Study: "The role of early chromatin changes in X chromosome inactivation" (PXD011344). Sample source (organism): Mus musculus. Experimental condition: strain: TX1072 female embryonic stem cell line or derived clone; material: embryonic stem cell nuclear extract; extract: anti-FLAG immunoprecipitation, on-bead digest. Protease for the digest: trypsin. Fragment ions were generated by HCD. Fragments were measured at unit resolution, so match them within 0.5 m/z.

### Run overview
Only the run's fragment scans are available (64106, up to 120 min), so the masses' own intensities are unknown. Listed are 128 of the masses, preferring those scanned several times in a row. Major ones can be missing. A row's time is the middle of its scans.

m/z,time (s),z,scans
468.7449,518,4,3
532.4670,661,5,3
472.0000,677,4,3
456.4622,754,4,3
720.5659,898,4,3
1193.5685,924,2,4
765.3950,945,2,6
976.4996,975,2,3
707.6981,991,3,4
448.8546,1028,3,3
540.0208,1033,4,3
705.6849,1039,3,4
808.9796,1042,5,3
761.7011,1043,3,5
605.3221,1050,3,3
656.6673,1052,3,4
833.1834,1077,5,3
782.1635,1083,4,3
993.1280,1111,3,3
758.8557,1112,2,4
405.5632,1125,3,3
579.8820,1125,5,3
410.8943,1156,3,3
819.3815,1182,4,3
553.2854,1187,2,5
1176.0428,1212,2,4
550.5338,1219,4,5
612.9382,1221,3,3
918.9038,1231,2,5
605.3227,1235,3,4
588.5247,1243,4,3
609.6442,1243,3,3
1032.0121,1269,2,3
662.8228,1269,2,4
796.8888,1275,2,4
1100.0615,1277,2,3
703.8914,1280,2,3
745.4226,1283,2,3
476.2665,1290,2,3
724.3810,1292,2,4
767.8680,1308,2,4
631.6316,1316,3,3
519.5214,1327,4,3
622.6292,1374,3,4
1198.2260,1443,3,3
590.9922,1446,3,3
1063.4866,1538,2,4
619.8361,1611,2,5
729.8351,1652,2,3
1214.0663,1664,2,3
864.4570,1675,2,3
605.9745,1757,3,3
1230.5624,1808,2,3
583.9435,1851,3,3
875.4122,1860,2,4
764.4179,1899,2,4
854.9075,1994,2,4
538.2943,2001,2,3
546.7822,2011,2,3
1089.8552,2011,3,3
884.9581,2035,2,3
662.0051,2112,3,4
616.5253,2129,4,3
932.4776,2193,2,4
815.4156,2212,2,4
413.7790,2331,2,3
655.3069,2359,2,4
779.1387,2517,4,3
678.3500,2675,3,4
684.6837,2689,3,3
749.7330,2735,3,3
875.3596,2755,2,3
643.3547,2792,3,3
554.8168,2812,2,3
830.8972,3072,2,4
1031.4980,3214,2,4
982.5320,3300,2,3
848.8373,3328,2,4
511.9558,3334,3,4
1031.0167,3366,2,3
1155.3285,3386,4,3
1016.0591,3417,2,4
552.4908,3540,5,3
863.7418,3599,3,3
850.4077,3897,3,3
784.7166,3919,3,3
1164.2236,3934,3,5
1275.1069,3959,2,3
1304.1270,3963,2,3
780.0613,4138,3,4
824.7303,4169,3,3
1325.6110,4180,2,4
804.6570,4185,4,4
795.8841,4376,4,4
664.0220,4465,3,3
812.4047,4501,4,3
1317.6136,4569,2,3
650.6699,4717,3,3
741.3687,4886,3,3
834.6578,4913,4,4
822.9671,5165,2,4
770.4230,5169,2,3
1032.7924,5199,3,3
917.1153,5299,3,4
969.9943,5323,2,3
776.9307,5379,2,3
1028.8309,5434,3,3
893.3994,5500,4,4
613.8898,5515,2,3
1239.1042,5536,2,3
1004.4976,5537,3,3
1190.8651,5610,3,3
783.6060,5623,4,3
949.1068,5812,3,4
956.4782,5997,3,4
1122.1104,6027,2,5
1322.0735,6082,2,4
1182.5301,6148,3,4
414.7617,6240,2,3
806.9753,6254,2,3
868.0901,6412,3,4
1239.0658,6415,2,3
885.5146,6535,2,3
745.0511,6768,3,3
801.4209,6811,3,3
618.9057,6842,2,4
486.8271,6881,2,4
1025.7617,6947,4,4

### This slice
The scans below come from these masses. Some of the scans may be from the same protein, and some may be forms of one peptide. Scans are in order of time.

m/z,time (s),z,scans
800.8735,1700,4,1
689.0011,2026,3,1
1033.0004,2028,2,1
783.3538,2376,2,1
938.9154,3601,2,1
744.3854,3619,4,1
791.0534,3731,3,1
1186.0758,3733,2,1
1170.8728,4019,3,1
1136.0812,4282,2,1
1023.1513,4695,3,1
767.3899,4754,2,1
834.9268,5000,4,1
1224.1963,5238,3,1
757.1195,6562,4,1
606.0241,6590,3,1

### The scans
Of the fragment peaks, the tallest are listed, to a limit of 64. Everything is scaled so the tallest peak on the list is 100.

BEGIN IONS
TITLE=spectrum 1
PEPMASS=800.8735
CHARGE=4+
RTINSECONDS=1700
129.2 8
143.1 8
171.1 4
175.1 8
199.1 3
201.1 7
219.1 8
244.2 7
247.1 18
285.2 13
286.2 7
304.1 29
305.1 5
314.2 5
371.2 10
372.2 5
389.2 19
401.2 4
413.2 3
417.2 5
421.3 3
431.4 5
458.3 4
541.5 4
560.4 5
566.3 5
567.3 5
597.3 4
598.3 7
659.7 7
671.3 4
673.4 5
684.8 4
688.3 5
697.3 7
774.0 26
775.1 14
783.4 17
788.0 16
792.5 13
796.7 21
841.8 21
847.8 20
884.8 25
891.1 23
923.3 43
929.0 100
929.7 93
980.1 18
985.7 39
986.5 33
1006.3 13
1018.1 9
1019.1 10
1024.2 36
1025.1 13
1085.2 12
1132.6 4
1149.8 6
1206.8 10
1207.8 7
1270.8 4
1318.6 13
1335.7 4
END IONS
Peptide candidates:
  MDGIDEQNESAHTLLGGGKDNEVTEEQRK (confident)
Protein: Centromere-associated protein E (Cenpe, Q6RT24)
Matched peaks: y1-H2O = 129.2 | a2 = 219.1 | b2 = 247.1 | y2-H2O = 285.2 | b3 = 304.1 | a4 = 389.2 | y3-H2O = 413.2 | b4 = 417.2 | y3 = 431.4 | y4 = 560.4 | y11^2 = 688.3 | y14^2 = 774.0 | precursor-H2O^4 = 796.7 | b17^2 or y24-H2O^3 = 884.8 | y25^3 = 929.0 | y27^3 = 985.7 | y18^2 = 1006.3 | b28^3 = 1019.1 | y28^3 = 1024.2 | y20^2 = 1085.2 | y9 = 1132.6 | y21^2 = 1149.8 | y22^2 = 1206.8 | y23^2 = 1270.8

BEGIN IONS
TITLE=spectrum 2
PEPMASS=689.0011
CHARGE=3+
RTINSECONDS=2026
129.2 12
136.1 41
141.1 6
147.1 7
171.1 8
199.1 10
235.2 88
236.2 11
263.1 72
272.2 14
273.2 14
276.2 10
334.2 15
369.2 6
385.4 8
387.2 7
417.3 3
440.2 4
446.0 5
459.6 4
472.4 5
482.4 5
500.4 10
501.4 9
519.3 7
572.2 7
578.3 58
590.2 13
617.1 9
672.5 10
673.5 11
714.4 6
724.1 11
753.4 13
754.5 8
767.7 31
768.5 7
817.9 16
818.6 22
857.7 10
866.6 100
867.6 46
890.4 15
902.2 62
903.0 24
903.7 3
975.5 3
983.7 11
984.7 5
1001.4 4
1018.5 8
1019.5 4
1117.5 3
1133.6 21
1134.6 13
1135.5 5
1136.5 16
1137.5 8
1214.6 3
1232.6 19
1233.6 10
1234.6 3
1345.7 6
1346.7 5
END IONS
Peptide candidates:
  VYAPTSTLVDQHYANEEK (confident)
Protein: Desmoglein-2 (Dsg2, O55111)
Matched peaks: y1-H2O = 129.2 | Y immonium = 136.1 | y1 = 147.1 | a2 = 235.2 | b2 = 263.1 | y2 = 276.2 | b3 = 334.2 | y3-H2O = 387.2 | b8^2 = 417.3 | y7^2 = 446.0 | y4 = 519.3 | y15^3 = 578.3 | y5 = 590.2 | y10^2 = 617.1 | y11^2 = 673.5 | y12^2 = 724.1 | y6 = 753.4 | y6+i = 754.5 | y13^2 = 767.7 | y14^2 = 817.9 | y15^2 = 866.6 | y7 = 890.4 | y16^2 = 902.2 | y17^2 = 983.7 | y8-NH3 = 1001.4 | y8 = 1018.5 | y8+i = 1019.5 | y9 = 1133.6 | y9+i = 1134.6 | y10-H2O = 1214.6 | y10 = 1232.6 | y10+i = 1233.6 | y11 = 1345.7 | y11+i = 1346.7

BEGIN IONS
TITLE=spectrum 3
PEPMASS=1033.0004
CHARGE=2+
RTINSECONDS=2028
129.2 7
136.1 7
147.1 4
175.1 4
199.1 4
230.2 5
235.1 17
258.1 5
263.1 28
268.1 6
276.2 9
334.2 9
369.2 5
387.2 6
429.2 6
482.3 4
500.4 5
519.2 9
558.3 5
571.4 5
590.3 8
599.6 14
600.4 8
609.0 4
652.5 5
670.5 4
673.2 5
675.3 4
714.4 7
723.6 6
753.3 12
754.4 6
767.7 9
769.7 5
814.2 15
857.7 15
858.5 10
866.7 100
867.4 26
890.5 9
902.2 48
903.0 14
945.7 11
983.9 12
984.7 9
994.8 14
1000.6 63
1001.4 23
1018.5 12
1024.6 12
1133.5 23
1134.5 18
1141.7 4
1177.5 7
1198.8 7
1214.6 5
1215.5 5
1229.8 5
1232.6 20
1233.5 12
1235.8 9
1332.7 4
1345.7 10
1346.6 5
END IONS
The same neutral mass as scan 2, in a different charge state and at about the same time. Recurring here: scan 2's y7, y8, y9, y10, y11, y13^2, y15^2 and y16^2.
Peptide candidates:
  VYAPTSTLVDQHYANEEK (confident)
Protein: Desmoglein-2 (Dsg2, O55111)
Matched peaks: y1-H2O = 129.2 | Y immonium = 136.1 | y1 = 147.1 | a2 = 235.1 | y2-H2O = 258.1 | b2 = 263.1 | y2 = 276.2 | b3 = 334.2 | y3-H2O = 387.2 | y4 = 519.2 | y9-H2O^2 = 558.3 | y5 = 590.3 | y6 = 753.3 | y6+i = 754.4 | y13^2 = 767.7 | y15^2 = 866.7 | y7 = 890.5 | y16^2 = 902.2 | y8 = 1018.5 | y9 = 1133.5 | y9+i = 1134.5 | y10-H2O = 1214.6 | y10-NH3 = 1215.5 | y10 = 1232.6 | y10+i = 1233.5 | y11 = 1345.7 | y11+i = 1346.6

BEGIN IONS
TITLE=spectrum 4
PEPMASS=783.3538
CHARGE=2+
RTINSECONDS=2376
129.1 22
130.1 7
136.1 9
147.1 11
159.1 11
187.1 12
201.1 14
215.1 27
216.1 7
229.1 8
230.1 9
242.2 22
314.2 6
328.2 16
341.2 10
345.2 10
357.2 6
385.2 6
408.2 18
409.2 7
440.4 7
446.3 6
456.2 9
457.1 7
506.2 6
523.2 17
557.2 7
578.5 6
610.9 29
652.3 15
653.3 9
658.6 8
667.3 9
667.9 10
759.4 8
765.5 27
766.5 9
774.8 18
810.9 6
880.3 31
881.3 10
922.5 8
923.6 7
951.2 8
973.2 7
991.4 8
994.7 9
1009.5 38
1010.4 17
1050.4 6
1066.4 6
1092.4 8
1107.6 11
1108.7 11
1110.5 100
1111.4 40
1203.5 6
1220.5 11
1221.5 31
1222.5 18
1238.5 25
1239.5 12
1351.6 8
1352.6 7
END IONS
Peptide candidates:
  VDIQTEDLEDGTCK (confident)
Protein: Filamin-B (Flnb, Q80X90)
Matched peaks: y1-H2O = 129.1 | y1 = 147.1 | a2 = 187.1 | b2 = 215.1 | b3 = 328.2 | y4 = 408.2 | y4+i = 409.2 | b4 = 456.2 | y5-NH3 = 506.2 | y5 = 523.2 | b5 = 557.2 | y11-H2O^2 = 610.9 | y6 = 652.3 | y12-H2O^2 = 667.3 | y7 = 765.5 | y7+i = 766.5 | y8 = 880.3 | y8+i = 881.3 | y9-H2O = 991.4 | y9 = 1009.5 | y9+i = 1010.4 | y10-H2O = 1092.4 | y10 = 1110.5 | y10+i = 1111.4 | y11-H2O = 1220.5 | y11-NH3 = 1221.5 | y11-NH3+i = 1222.5 | y11 = 1238.5 | y11+i = 1239.5 | y12 = 1351.6 | y12+i = 1352.6

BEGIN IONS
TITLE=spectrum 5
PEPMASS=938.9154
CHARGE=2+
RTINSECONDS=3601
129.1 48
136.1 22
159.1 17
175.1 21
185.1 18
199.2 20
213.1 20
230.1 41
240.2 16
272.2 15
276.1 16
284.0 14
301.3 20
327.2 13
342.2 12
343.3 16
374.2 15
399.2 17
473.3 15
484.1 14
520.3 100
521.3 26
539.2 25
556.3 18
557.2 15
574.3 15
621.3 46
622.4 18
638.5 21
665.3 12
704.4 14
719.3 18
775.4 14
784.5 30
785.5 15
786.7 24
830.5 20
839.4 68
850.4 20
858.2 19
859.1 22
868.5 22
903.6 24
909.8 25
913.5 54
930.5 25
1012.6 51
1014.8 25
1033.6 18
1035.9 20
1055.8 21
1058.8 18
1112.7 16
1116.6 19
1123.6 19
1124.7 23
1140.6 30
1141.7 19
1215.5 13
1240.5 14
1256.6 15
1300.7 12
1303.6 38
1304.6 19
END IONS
Peptide candidates:
  DNADGTYQVEYTPFEK (confident)
Protein: Filamin-B (Flnb, Q80X90)
Matched peaks: y1-H2O = 129.1 | Y immonium = 136.1 | b2-NH3 = 213.1 | b2 = 230.1 | y2 = 276.1 | b3-NH3 = 284.0 | b3 = 301.3 | b4-NH3 = 399.2 | b5 = 473.3 | y4 = 520.3 | y4+i = 521.3 | b6-H2O = 556.3 | b6 = 574.3 | y5 = 621.3 | y5+i = 622.4 | b7-H2O = 719.3 | y6 = 784.5 | y6+i = 785.5 | y7 = 913.5 | y8 = 1012.6 | y9-NH3 = 1123.6 | y9 = 1140.6 | y9+i = 1141.7 | b11 = 1256.6 | y10 = 1303.6 | y10+i = 1304.6

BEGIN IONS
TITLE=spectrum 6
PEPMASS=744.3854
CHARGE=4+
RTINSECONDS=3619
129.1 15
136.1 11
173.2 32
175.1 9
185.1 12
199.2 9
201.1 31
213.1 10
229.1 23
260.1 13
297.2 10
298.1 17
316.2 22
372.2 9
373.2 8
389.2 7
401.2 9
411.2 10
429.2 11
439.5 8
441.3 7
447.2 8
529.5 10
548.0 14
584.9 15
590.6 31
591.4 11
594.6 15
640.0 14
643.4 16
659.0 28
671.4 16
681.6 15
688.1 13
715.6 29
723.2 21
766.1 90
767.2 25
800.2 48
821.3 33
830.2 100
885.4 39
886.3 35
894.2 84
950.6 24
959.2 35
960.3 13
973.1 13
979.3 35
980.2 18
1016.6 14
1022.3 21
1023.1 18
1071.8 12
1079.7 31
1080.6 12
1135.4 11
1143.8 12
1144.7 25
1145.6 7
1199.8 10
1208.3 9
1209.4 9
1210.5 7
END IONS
Peptide candidates:
  IDSLMQENSGLQQTLESVRAEKEQLK (confident)
Protein: Centromere-associated protein E (Cenpe, Q6RT24)
Matched peaks: y1-H2O = 129.1 | a2 = 201.1 | b2 = 229.1 | y2 = 260.1 | b3-H2O = 298.1 | b3 = 316.2 | b4-H2O = 411.2 | b4 = 429.2 | y11^2 or b12^2 = 659.0 | y12^2 = 715.6 | b13^2 = 723.2 | y13^2 = 766.1 | y14^2 or b15^2 = 830.2 | y15^2 = 894.2 | y16^2 = 950.6 | y17^2 = 979.3 | y19^2 = 1079.7 | y21^2 = 1208.3

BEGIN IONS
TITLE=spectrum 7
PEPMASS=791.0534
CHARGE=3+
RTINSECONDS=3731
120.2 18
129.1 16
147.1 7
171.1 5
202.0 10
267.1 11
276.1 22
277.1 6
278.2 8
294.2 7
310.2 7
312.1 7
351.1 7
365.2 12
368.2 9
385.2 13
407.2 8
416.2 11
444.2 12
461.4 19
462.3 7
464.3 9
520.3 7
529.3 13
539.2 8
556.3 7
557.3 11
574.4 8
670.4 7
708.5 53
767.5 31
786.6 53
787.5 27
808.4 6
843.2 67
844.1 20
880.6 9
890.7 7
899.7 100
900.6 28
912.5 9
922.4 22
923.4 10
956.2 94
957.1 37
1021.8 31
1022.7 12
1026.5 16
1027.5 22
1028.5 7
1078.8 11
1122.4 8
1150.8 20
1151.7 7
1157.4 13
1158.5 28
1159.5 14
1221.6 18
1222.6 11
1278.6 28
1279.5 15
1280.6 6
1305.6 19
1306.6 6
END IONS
Peptide candidates:
  AGSNMLLIGVHGPTTPCEEVSMK (confident)
Protein: Filamin-B (Flnb, Q80X90)
Matched peaks: b2 = 129.1 | y1 = 147.1 | y2 = 278.2 | b4-H2O = 312.1 | y3 = 365.2 | b5-NH3 = 444.2 | b5 = 461.4 | b5+i = 462.3 | y4 = 464.3 | b6-H2O = 556.3 | b6-NH3 = 557.3 | b6 = 574.4 | b7-NH3 = 670.4 | y13^2 = 708.5 | y22^3 = 767.5 | y15^2 = 786.6 | y7-NH3 = 808.4 | y16^2 = 843.2 | y17^2 = 899.7 | y8 = 922.4 | y8+i = 923.4 | y18^2 = 956.2 | y19^2 = 1021.8 | y20^2 = 1078.8 | y21^2 = 1122.4 | y22^2 = 1150.8 | y11 = 1221.6 | y11+i = 1222.6 | y12 = 1278.6 | y12+i = 1279.5

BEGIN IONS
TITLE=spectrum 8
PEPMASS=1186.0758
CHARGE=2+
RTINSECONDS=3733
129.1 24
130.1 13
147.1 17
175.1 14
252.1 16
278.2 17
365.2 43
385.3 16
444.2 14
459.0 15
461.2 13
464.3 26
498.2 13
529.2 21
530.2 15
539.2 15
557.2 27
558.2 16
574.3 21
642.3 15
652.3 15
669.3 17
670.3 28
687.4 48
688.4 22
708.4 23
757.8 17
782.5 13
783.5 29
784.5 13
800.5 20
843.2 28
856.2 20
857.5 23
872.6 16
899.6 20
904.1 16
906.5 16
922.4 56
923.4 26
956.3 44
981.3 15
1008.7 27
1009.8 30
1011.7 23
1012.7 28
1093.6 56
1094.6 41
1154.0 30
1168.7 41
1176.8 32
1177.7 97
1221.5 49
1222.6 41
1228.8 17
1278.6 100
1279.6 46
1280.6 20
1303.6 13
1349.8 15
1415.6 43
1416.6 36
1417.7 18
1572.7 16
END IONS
Same neutral mass as scan 7, at another charge and at about the same time. The peaks in common include that scan's y4, y8, y11, y12, y13^2, y16^2, y17^2 and y18^2.
Peptide candidates:
  AGSNMLLIGVHGPTTPCEEVSMK (confident)
Protein: Filamin-B (Flnb, Q80X90)
Matched peaks: b2 = 129.1 | y1 = 147.1 | y2 = 278.2 | y3 = 365.2 | b5-NH3 = 444.2 | b5 = 461.2 | y4 = 464.3 | b6-NH3 = 557.2 | b6 = 574.3 | b7-H2O = 669.3 | b7-NH3 = 670.3 | b7 = 687.4 | b7+i = 688.4 | y13^2 = 708.4 | y14^2 = 757.8 | b8-H2O = 782.5 | b8-NH3 = 783.5 | b8-NH3+i = 784.5 | b8 = 800.5 | y16^2 = 843.2 | b9 = 857.5 | y17^2 = 899.6 | y8 = 922.4 | y8+i = 923.4 | y18^2 = 956.3 | b11 = 1093.6 | b11+i = 1094.6 | precursor-H2O^2 = 1176.8 | y11 = 1221.5 | y11+i = 1222.6 | y12 = 1278.6 | y12+i = 1279.6 | y13 = 1415.6 | y13+i = 1416.6

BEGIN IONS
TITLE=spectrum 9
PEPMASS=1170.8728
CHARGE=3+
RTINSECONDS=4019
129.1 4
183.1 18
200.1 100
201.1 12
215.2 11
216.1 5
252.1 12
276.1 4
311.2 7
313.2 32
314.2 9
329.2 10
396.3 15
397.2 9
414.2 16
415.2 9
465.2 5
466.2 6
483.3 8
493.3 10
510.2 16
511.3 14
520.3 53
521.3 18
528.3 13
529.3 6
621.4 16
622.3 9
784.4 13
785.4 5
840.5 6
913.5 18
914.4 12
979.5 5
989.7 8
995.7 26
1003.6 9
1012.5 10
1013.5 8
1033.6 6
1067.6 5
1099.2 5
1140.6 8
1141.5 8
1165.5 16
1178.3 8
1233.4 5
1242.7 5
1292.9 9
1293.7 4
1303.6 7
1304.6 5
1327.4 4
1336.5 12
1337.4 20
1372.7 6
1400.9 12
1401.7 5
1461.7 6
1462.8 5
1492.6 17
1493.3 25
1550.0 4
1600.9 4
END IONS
Relative to scan 5, this peptide measures about 1633.78 Da heavier. Shared peaks include scan 5's y2, y4, y5, y6, y7, y8, y9 and y10.
Peptide candidates:
  AQITNPSGASTECFVKDNADGTYQVEYTPFEK (probable)
Protein: Filamin-B (Flnb, Q80X90)
Matched peaks: y1-H2O = 129.1 | b2-NH3 = 183.1 | b2 = 200.1 | y2 = 276.1 | y5^2 = 311.2 | b3 = 313.2 | b4-H2O = 396.3 | b4 = 414.2 | b5-H2O = 510.2 | y4 = 520.3 | y4+i = 521.3 | b5 = 528.3 | b5+i = 529.3 | y5 = 621.4 | y6 = 784.4 | y6+i = 785.4 | b9 = 840.5 | y7 = 913.5 | y7+i = 914.4 | y8 = 1012.5 | y8+i = 1013.5 | y9 = 1140.6 | y9+i = 1141.5 | y22^2 = 1292.9 | y10 = 1303.6 | y10+i = 1304.6 | y23^2 = 1336.5 | y12 = 1461.7 | y12+i = 1462.8 | y27^2 = 1492.6

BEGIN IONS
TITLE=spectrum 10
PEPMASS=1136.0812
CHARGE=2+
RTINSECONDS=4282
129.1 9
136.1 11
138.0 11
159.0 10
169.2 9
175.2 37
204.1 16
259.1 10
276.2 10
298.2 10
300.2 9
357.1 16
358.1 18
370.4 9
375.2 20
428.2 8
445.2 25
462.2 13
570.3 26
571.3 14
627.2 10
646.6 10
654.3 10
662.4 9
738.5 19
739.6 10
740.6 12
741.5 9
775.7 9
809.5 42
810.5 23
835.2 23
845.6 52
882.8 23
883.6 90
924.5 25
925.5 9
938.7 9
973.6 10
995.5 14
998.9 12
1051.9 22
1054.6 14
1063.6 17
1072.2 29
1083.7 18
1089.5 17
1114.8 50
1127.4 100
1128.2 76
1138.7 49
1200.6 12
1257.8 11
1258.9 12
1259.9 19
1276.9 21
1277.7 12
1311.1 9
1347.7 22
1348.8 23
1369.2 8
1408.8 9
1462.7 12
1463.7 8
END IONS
Peptide candidates:
  AGGPGLERGEAGIPAEFSIWTR (confident)
Protein: Filamin-B (Flnb, Q80X90)
Matched peaks: b2 = 129.1 | W immonium = 159.0 | y1 = 175.2 | y2 = 276.2 | y3-NH3 = 445.2 | y3 = 462.2 | y5 = 662.4 | b8 = 738.5 | b8+i = 739.6 | y6 = 809.5 | y6+i = 810.5 | y15^2 = 845.6 | b10 = 924.5 | b10+i = 925.5 | y7 = 938.7 | b11 = 995.5 | y20^2 = 1072.2 | precursor-H2O^2 = 1127.4 | y11 = 1276.9 | y11+i = 1277.7 | y12 = 1347.7 | y12+i = 1348.8 | b16 = 1462.7 | b16+i = 1463.7

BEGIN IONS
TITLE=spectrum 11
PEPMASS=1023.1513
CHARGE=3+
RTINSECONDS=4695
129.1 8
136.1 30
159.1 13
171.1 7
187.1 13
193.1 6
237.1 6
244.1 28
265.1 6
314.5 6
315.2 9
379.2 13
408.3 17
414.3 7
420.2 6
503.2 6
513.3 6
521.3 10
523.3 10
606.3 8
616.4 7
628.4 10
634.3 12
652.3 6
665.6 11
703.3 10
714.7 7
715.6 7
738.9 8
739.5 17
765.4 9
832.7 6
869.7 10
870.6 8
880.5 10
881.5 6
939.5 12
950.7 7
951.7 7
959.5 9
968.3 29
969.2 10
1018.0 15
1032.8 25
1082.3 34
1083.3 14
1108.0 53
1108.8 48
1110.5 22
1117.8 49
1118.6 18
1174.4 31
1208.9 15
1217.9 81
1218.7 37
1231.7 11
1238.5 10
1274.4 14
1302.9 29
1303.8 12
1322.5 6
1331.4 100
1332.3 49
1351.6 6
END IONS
Against scan 4, this peptide measures about 1501.74 Da heavier. Shared peaks include scan 4's y4, y5, y6, y7, y8, y10, y11 and y12.
Peptide candidates:
  DAGYGGISLAVEGPSKVDIQTEDLEDGTCK (confident)
Protein: Filamin-B (Flnb, Q80X90)
Matched peaks: y1-H2O = 129.1 | Y immonium = 136.1 | a2 = 159.1 | b2 = 187.1 | b3 = 244.1 | a4 = 379.2 | y4 = 408.3 | b6-H2O = 503.2 | b6 = 521.3 | y5 = 523.3 | a7 = 606.3 | b7-H2O = 616.4 | b7 = 634.3 | y6 = 652.3 | b8-H2O = 703.3 | y7 = 765.4 | y8 = 880.5 | y8+i = 881.5 | y17^2 = 939.5 | y18^2 = 968.3 | y19^2 = 1032.8 | y20^2 = 1082.3 | y10 = 1110.5 | y21^2 = 1117.8 | y22^2 = 1174.4 | b24^2 or y23-H2O^2 = 1208.9 | y23^2 = 1217.9 | y11 = 1238.5 | y24^2 = 1274.4 | y25^2 = 1302.9 | y26^2 = 1331.4 | y12 = 1351.6

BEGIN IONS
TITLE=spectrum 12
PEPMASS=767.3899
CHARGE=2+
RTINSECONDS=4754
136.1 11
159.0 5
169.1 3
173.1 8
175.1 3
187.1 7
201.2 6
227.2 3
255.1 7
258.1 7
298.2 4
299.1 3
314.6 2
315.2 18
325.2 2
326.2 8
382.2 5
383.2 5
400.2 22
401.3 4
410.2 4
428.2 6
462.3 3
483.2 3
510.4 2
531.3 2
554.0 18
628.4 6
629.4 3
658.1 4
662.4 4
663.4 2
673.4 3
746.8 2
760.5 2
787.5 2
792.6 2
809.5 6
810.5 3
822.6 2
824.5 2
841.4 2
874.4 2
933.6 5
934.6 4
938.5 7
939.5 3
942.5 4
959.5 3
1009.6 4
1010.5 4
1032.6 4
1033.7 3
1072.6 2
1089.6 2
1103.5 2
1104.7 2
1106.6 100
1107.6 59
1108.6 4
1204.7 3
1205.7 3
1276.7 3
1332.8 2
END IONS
Relative to scan 10, this peptide measures about 737.38 Da lighter. The peaks in common include that scan's y1, y3, y5, y6, y7 and y11. Moved by the same mass: that scan's b10 to 187.1 (b2 here), b11 to 258.1 (b3 here).
Peptide candidates:
  GEAGIPAEFSIWTR (confident)
Protein: Filamin-B (Flnb, Q80X90)
Matched peaks: b2-H2O = 169.1 | y1 = 175.1 | b2 = 187.1 | b3 = 258.1 | b4 = 315.2 | a5 = 400.2 | b5-H2O = 410.2 | b5 = 428.2 | y3 = 462.3 | y9^2 = 554.0 | y5 = 662.4 | y6 = 809.5 | y6+i = 810.5 | y7 = 938.5 | y7+i = 939.5 | b10 = 959.5 | y8 = 1009.6 | b11 = 1072.6 | y9-NH3 = 1089.6 | y9 = 1106.6 | y9+i = 1107.6 | y11 = 1276.7

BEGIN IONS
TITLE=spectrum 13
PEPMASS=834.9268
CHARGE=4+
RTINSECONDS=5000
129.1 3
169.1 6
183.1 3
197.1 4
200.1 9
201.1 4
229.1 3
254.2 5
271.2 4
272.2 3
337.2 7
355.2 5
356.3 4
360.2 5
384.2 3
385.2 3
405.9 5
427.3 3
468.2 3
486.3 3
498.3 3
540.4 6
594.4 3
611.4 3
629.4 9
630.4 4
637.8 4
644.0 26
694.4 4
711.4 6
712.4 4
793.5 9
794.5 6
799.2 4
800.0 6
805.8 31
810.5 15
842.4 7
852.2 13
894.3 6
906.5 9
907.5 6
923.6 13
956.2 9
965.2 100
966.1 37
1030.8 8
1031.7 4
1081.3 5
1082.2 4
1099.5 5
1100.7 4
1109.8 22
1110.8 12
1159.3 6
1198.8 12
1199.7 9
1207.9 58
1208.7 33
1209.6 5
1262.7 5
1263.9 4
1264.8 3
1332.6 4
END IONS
Peptide candidates:
  ATPEIVDNKDGTVTVRYAPTEVGLHEM[Oxidation]HIK (probable)
Protein: Filamin-B (Flnb, Q80X90)
Matched peaks: y1-H2O = 129.1 | b4^2 = 200.1 | y6^2 = 405.9 | y9^2 = 540.4 | b6 = 611.4 | y6-NH3 = 793.5 | y6-NH3+i = 794.5 | b23^3 = 805.8 | y6 = 810.5 | y7-NH3 = 906.5 | y7-NH3+i = 907.5 | y7 = 923.6 | b23-H2O^2 = 1198.8 | b23^2 = 1207.9

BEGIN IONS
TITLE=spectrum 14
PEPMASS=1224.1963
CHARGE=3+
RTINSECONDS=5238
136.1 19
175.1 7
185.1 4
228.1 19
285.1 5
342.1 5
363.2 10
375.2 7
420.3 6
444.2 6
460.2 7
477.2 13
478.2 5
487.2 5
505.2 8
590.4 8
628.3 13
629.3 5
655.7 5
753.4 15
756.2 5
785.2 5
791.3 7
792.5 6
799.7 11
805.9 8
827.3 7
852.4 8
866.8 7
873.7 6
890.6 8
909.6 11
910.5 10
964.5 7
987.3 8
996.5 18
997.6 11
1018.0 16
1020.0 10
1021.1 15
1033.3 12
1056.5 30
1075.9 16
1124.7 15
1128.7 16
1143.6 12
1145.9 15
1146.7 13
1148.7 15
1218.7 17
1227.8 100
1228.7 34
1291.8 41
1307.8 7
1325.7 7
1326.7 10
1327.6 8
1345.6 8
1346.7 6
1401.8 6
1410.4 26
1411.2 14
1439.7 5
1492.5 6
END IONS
Peptide candidates: none found

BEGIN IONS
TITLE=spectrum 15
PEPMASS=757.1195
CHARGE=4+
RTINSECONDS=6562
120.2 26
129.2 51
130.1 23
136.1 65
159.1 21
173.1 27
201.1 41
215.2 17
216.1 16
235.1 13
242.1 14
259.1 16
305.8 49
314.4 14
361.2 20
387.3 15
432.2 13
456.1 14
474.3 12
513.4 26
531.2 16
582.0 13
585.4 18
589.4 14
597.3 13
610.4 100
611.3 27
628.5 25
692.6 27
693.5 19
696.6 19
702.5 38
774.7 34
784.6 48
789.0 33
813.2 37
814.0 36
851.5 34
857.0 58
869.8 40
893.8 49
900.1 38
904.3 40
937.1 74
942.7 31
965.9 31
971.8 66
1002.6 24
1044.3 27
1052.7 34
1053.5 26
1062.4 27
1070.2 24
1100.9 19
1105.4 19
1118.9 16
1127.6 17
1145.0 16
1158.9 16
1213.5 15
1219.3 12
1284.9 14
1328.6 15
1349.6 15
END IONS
Peptide candidates:
  LSQEMDLHIEEMLKDFSENDFLTIK (confident)
Protein: Centromere-associated protein E (Cenpe, Q6RT24)
Matched peaks: F immonium = 120.2 | y1-H2O = 129.2 | a2 = 173.1 | b2 = 201.1 | y2-H2O = 242.1 | y3 = 361.2 | y4 = 474.3 | b5 = 589.4 | y19^3 = 774.7 | y20^3 = 813.2 | y21^3 = 857.0 | y22^3 = 900.1 | y23^3 = 942.7 | y18^2 = 1105.4 | y10 = 1213.5 | y20^2 = 1219.3 | y21^2 = 1284.9 | y11 = 1328.6 | y22^2 = 1349.6

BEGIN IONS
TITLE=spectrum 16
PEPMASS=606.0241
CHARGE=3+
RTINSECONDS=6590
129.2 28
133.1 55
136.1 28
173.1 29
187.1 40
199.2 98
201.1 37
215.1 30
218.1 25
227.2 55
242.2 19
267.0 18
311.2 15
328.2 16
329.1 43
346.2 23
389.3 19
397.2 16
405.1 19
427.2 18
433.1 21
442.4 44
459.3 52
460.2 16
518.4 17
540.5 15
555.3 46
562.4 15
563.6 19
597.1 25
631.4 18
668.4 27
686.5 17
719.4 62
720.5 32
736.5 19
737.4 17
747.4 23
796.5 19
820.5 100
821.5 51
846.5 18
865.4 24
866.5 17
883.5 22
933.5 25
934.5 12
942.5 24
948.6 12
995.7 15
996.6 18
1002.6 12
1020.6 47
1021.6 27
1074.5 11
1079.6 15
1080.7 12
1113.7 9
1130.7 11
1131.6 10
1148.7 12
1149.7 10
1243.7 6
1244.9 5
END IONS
Peptide candidates:
  LLAEQLQSLTLFLQAK (confident)
Protein: Sperm-associated antigen 5 (Spag5, Q7TME2)
Matched peaks: y1-H2O = 129.2 | a2 = 199.2 | y2-NH3 = 201.1 | y2 = 218.1 | b2 = 227.2 | y3-H2O = 328.2 | y3-NH3 = 329.1 | y3 = 346.2 | b4 = 427.2 | b8^2 = 442.4 | y4 = 459.3 | y4+i = 460.2 | b10-H2O^2 = 540.5 | b5 = 555.3 | y11^2 = 631.4 | b6 = 668.4 | y12-H2O^2 = 686.5 | y6 = 719.4 | y6+i = 720.5 | b7 = 796.5 | y7 = 820.5 | y7+i = 821.5 | b8-H2O = 865.4 | b8-H2O+i = 866.5 | b8 = 883.5 | y8 = 933.5 | y8+i = 934.5 | b9 = 996.6 | y9-H2O = 1002.6 | y9 = 1020.6 | y9+i = 1021.6 | b10-H2O = 1079.6 | b10-H2O+i = 1080.7 | y10-H2O = 1130.7 | y10 = 1148.7 | y10+i = 1149.7 | y11-H2O = 1243.7

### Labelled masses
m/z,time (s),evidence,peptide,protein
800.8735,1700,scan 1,MDGIDEQNESAHTLLGGGKDNEVTEEQRK,Cenpe
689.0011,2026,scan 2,VYAPTSTLVDQHYANEEK,Dsg2
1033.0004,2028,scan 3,VYAPTSTLVDQHYANEEK,Dsg2
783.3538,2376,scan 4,VDIQTEDLEDGTCK,Flnb
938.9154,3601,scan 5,DNADGTYQVEYTPFEK,Flnb
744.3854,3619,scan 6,IDSLMQENSGLQQTLESVRAEKEQLK,Cenpe
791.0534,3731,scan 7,AGSNMLLIGVHGPTTPCEEVSMK,Flnb
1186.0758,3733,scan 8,AGSNMLLIGVHGPTTPCEEVSMK,Flnb
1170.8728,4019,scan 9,AQITNPSGASTECFVKDNADGTYQVEYTPFEK,Flnb
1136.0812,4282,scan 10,AGGPGLERGEAGIPAEFSIWTR,Flnb
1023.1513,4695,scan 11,DAGYGGISLAVEGPSKVDIQTEDLEDGTCK,Flnb
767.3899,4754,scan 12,GEAGIPAEFSIWTR,Flnb
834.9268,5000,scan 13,ATPEIVDNKDGTVTVRYAPTEVGLHEM[Oxidation]HIK,Flnb
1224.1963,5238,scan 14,unknown,-
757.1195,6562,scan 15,LSQEMDLHIEEMLKDFSENDFLTIK,Cenpe
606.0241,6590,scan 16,LLAEQLQSLTLFLQAK,Spag5

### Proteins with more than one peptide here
- Scans 1, 6 and 15: 3 peptides of Centromere-associated protein E (Cenpe, Q6RT24). These scans cover residues 1011-1065 and 2066-2090 of its 2474 residues.
- Scans 4, 5, 7, 8, 9, 10, 11, 12 and 13: 8 peptides of Filamin-B (Flnb, Q80X90). These scans cover residues 1268-1299, 1772-1801, 2029-2058, 2198-2219 and 2540-2562 of its 2602 residues.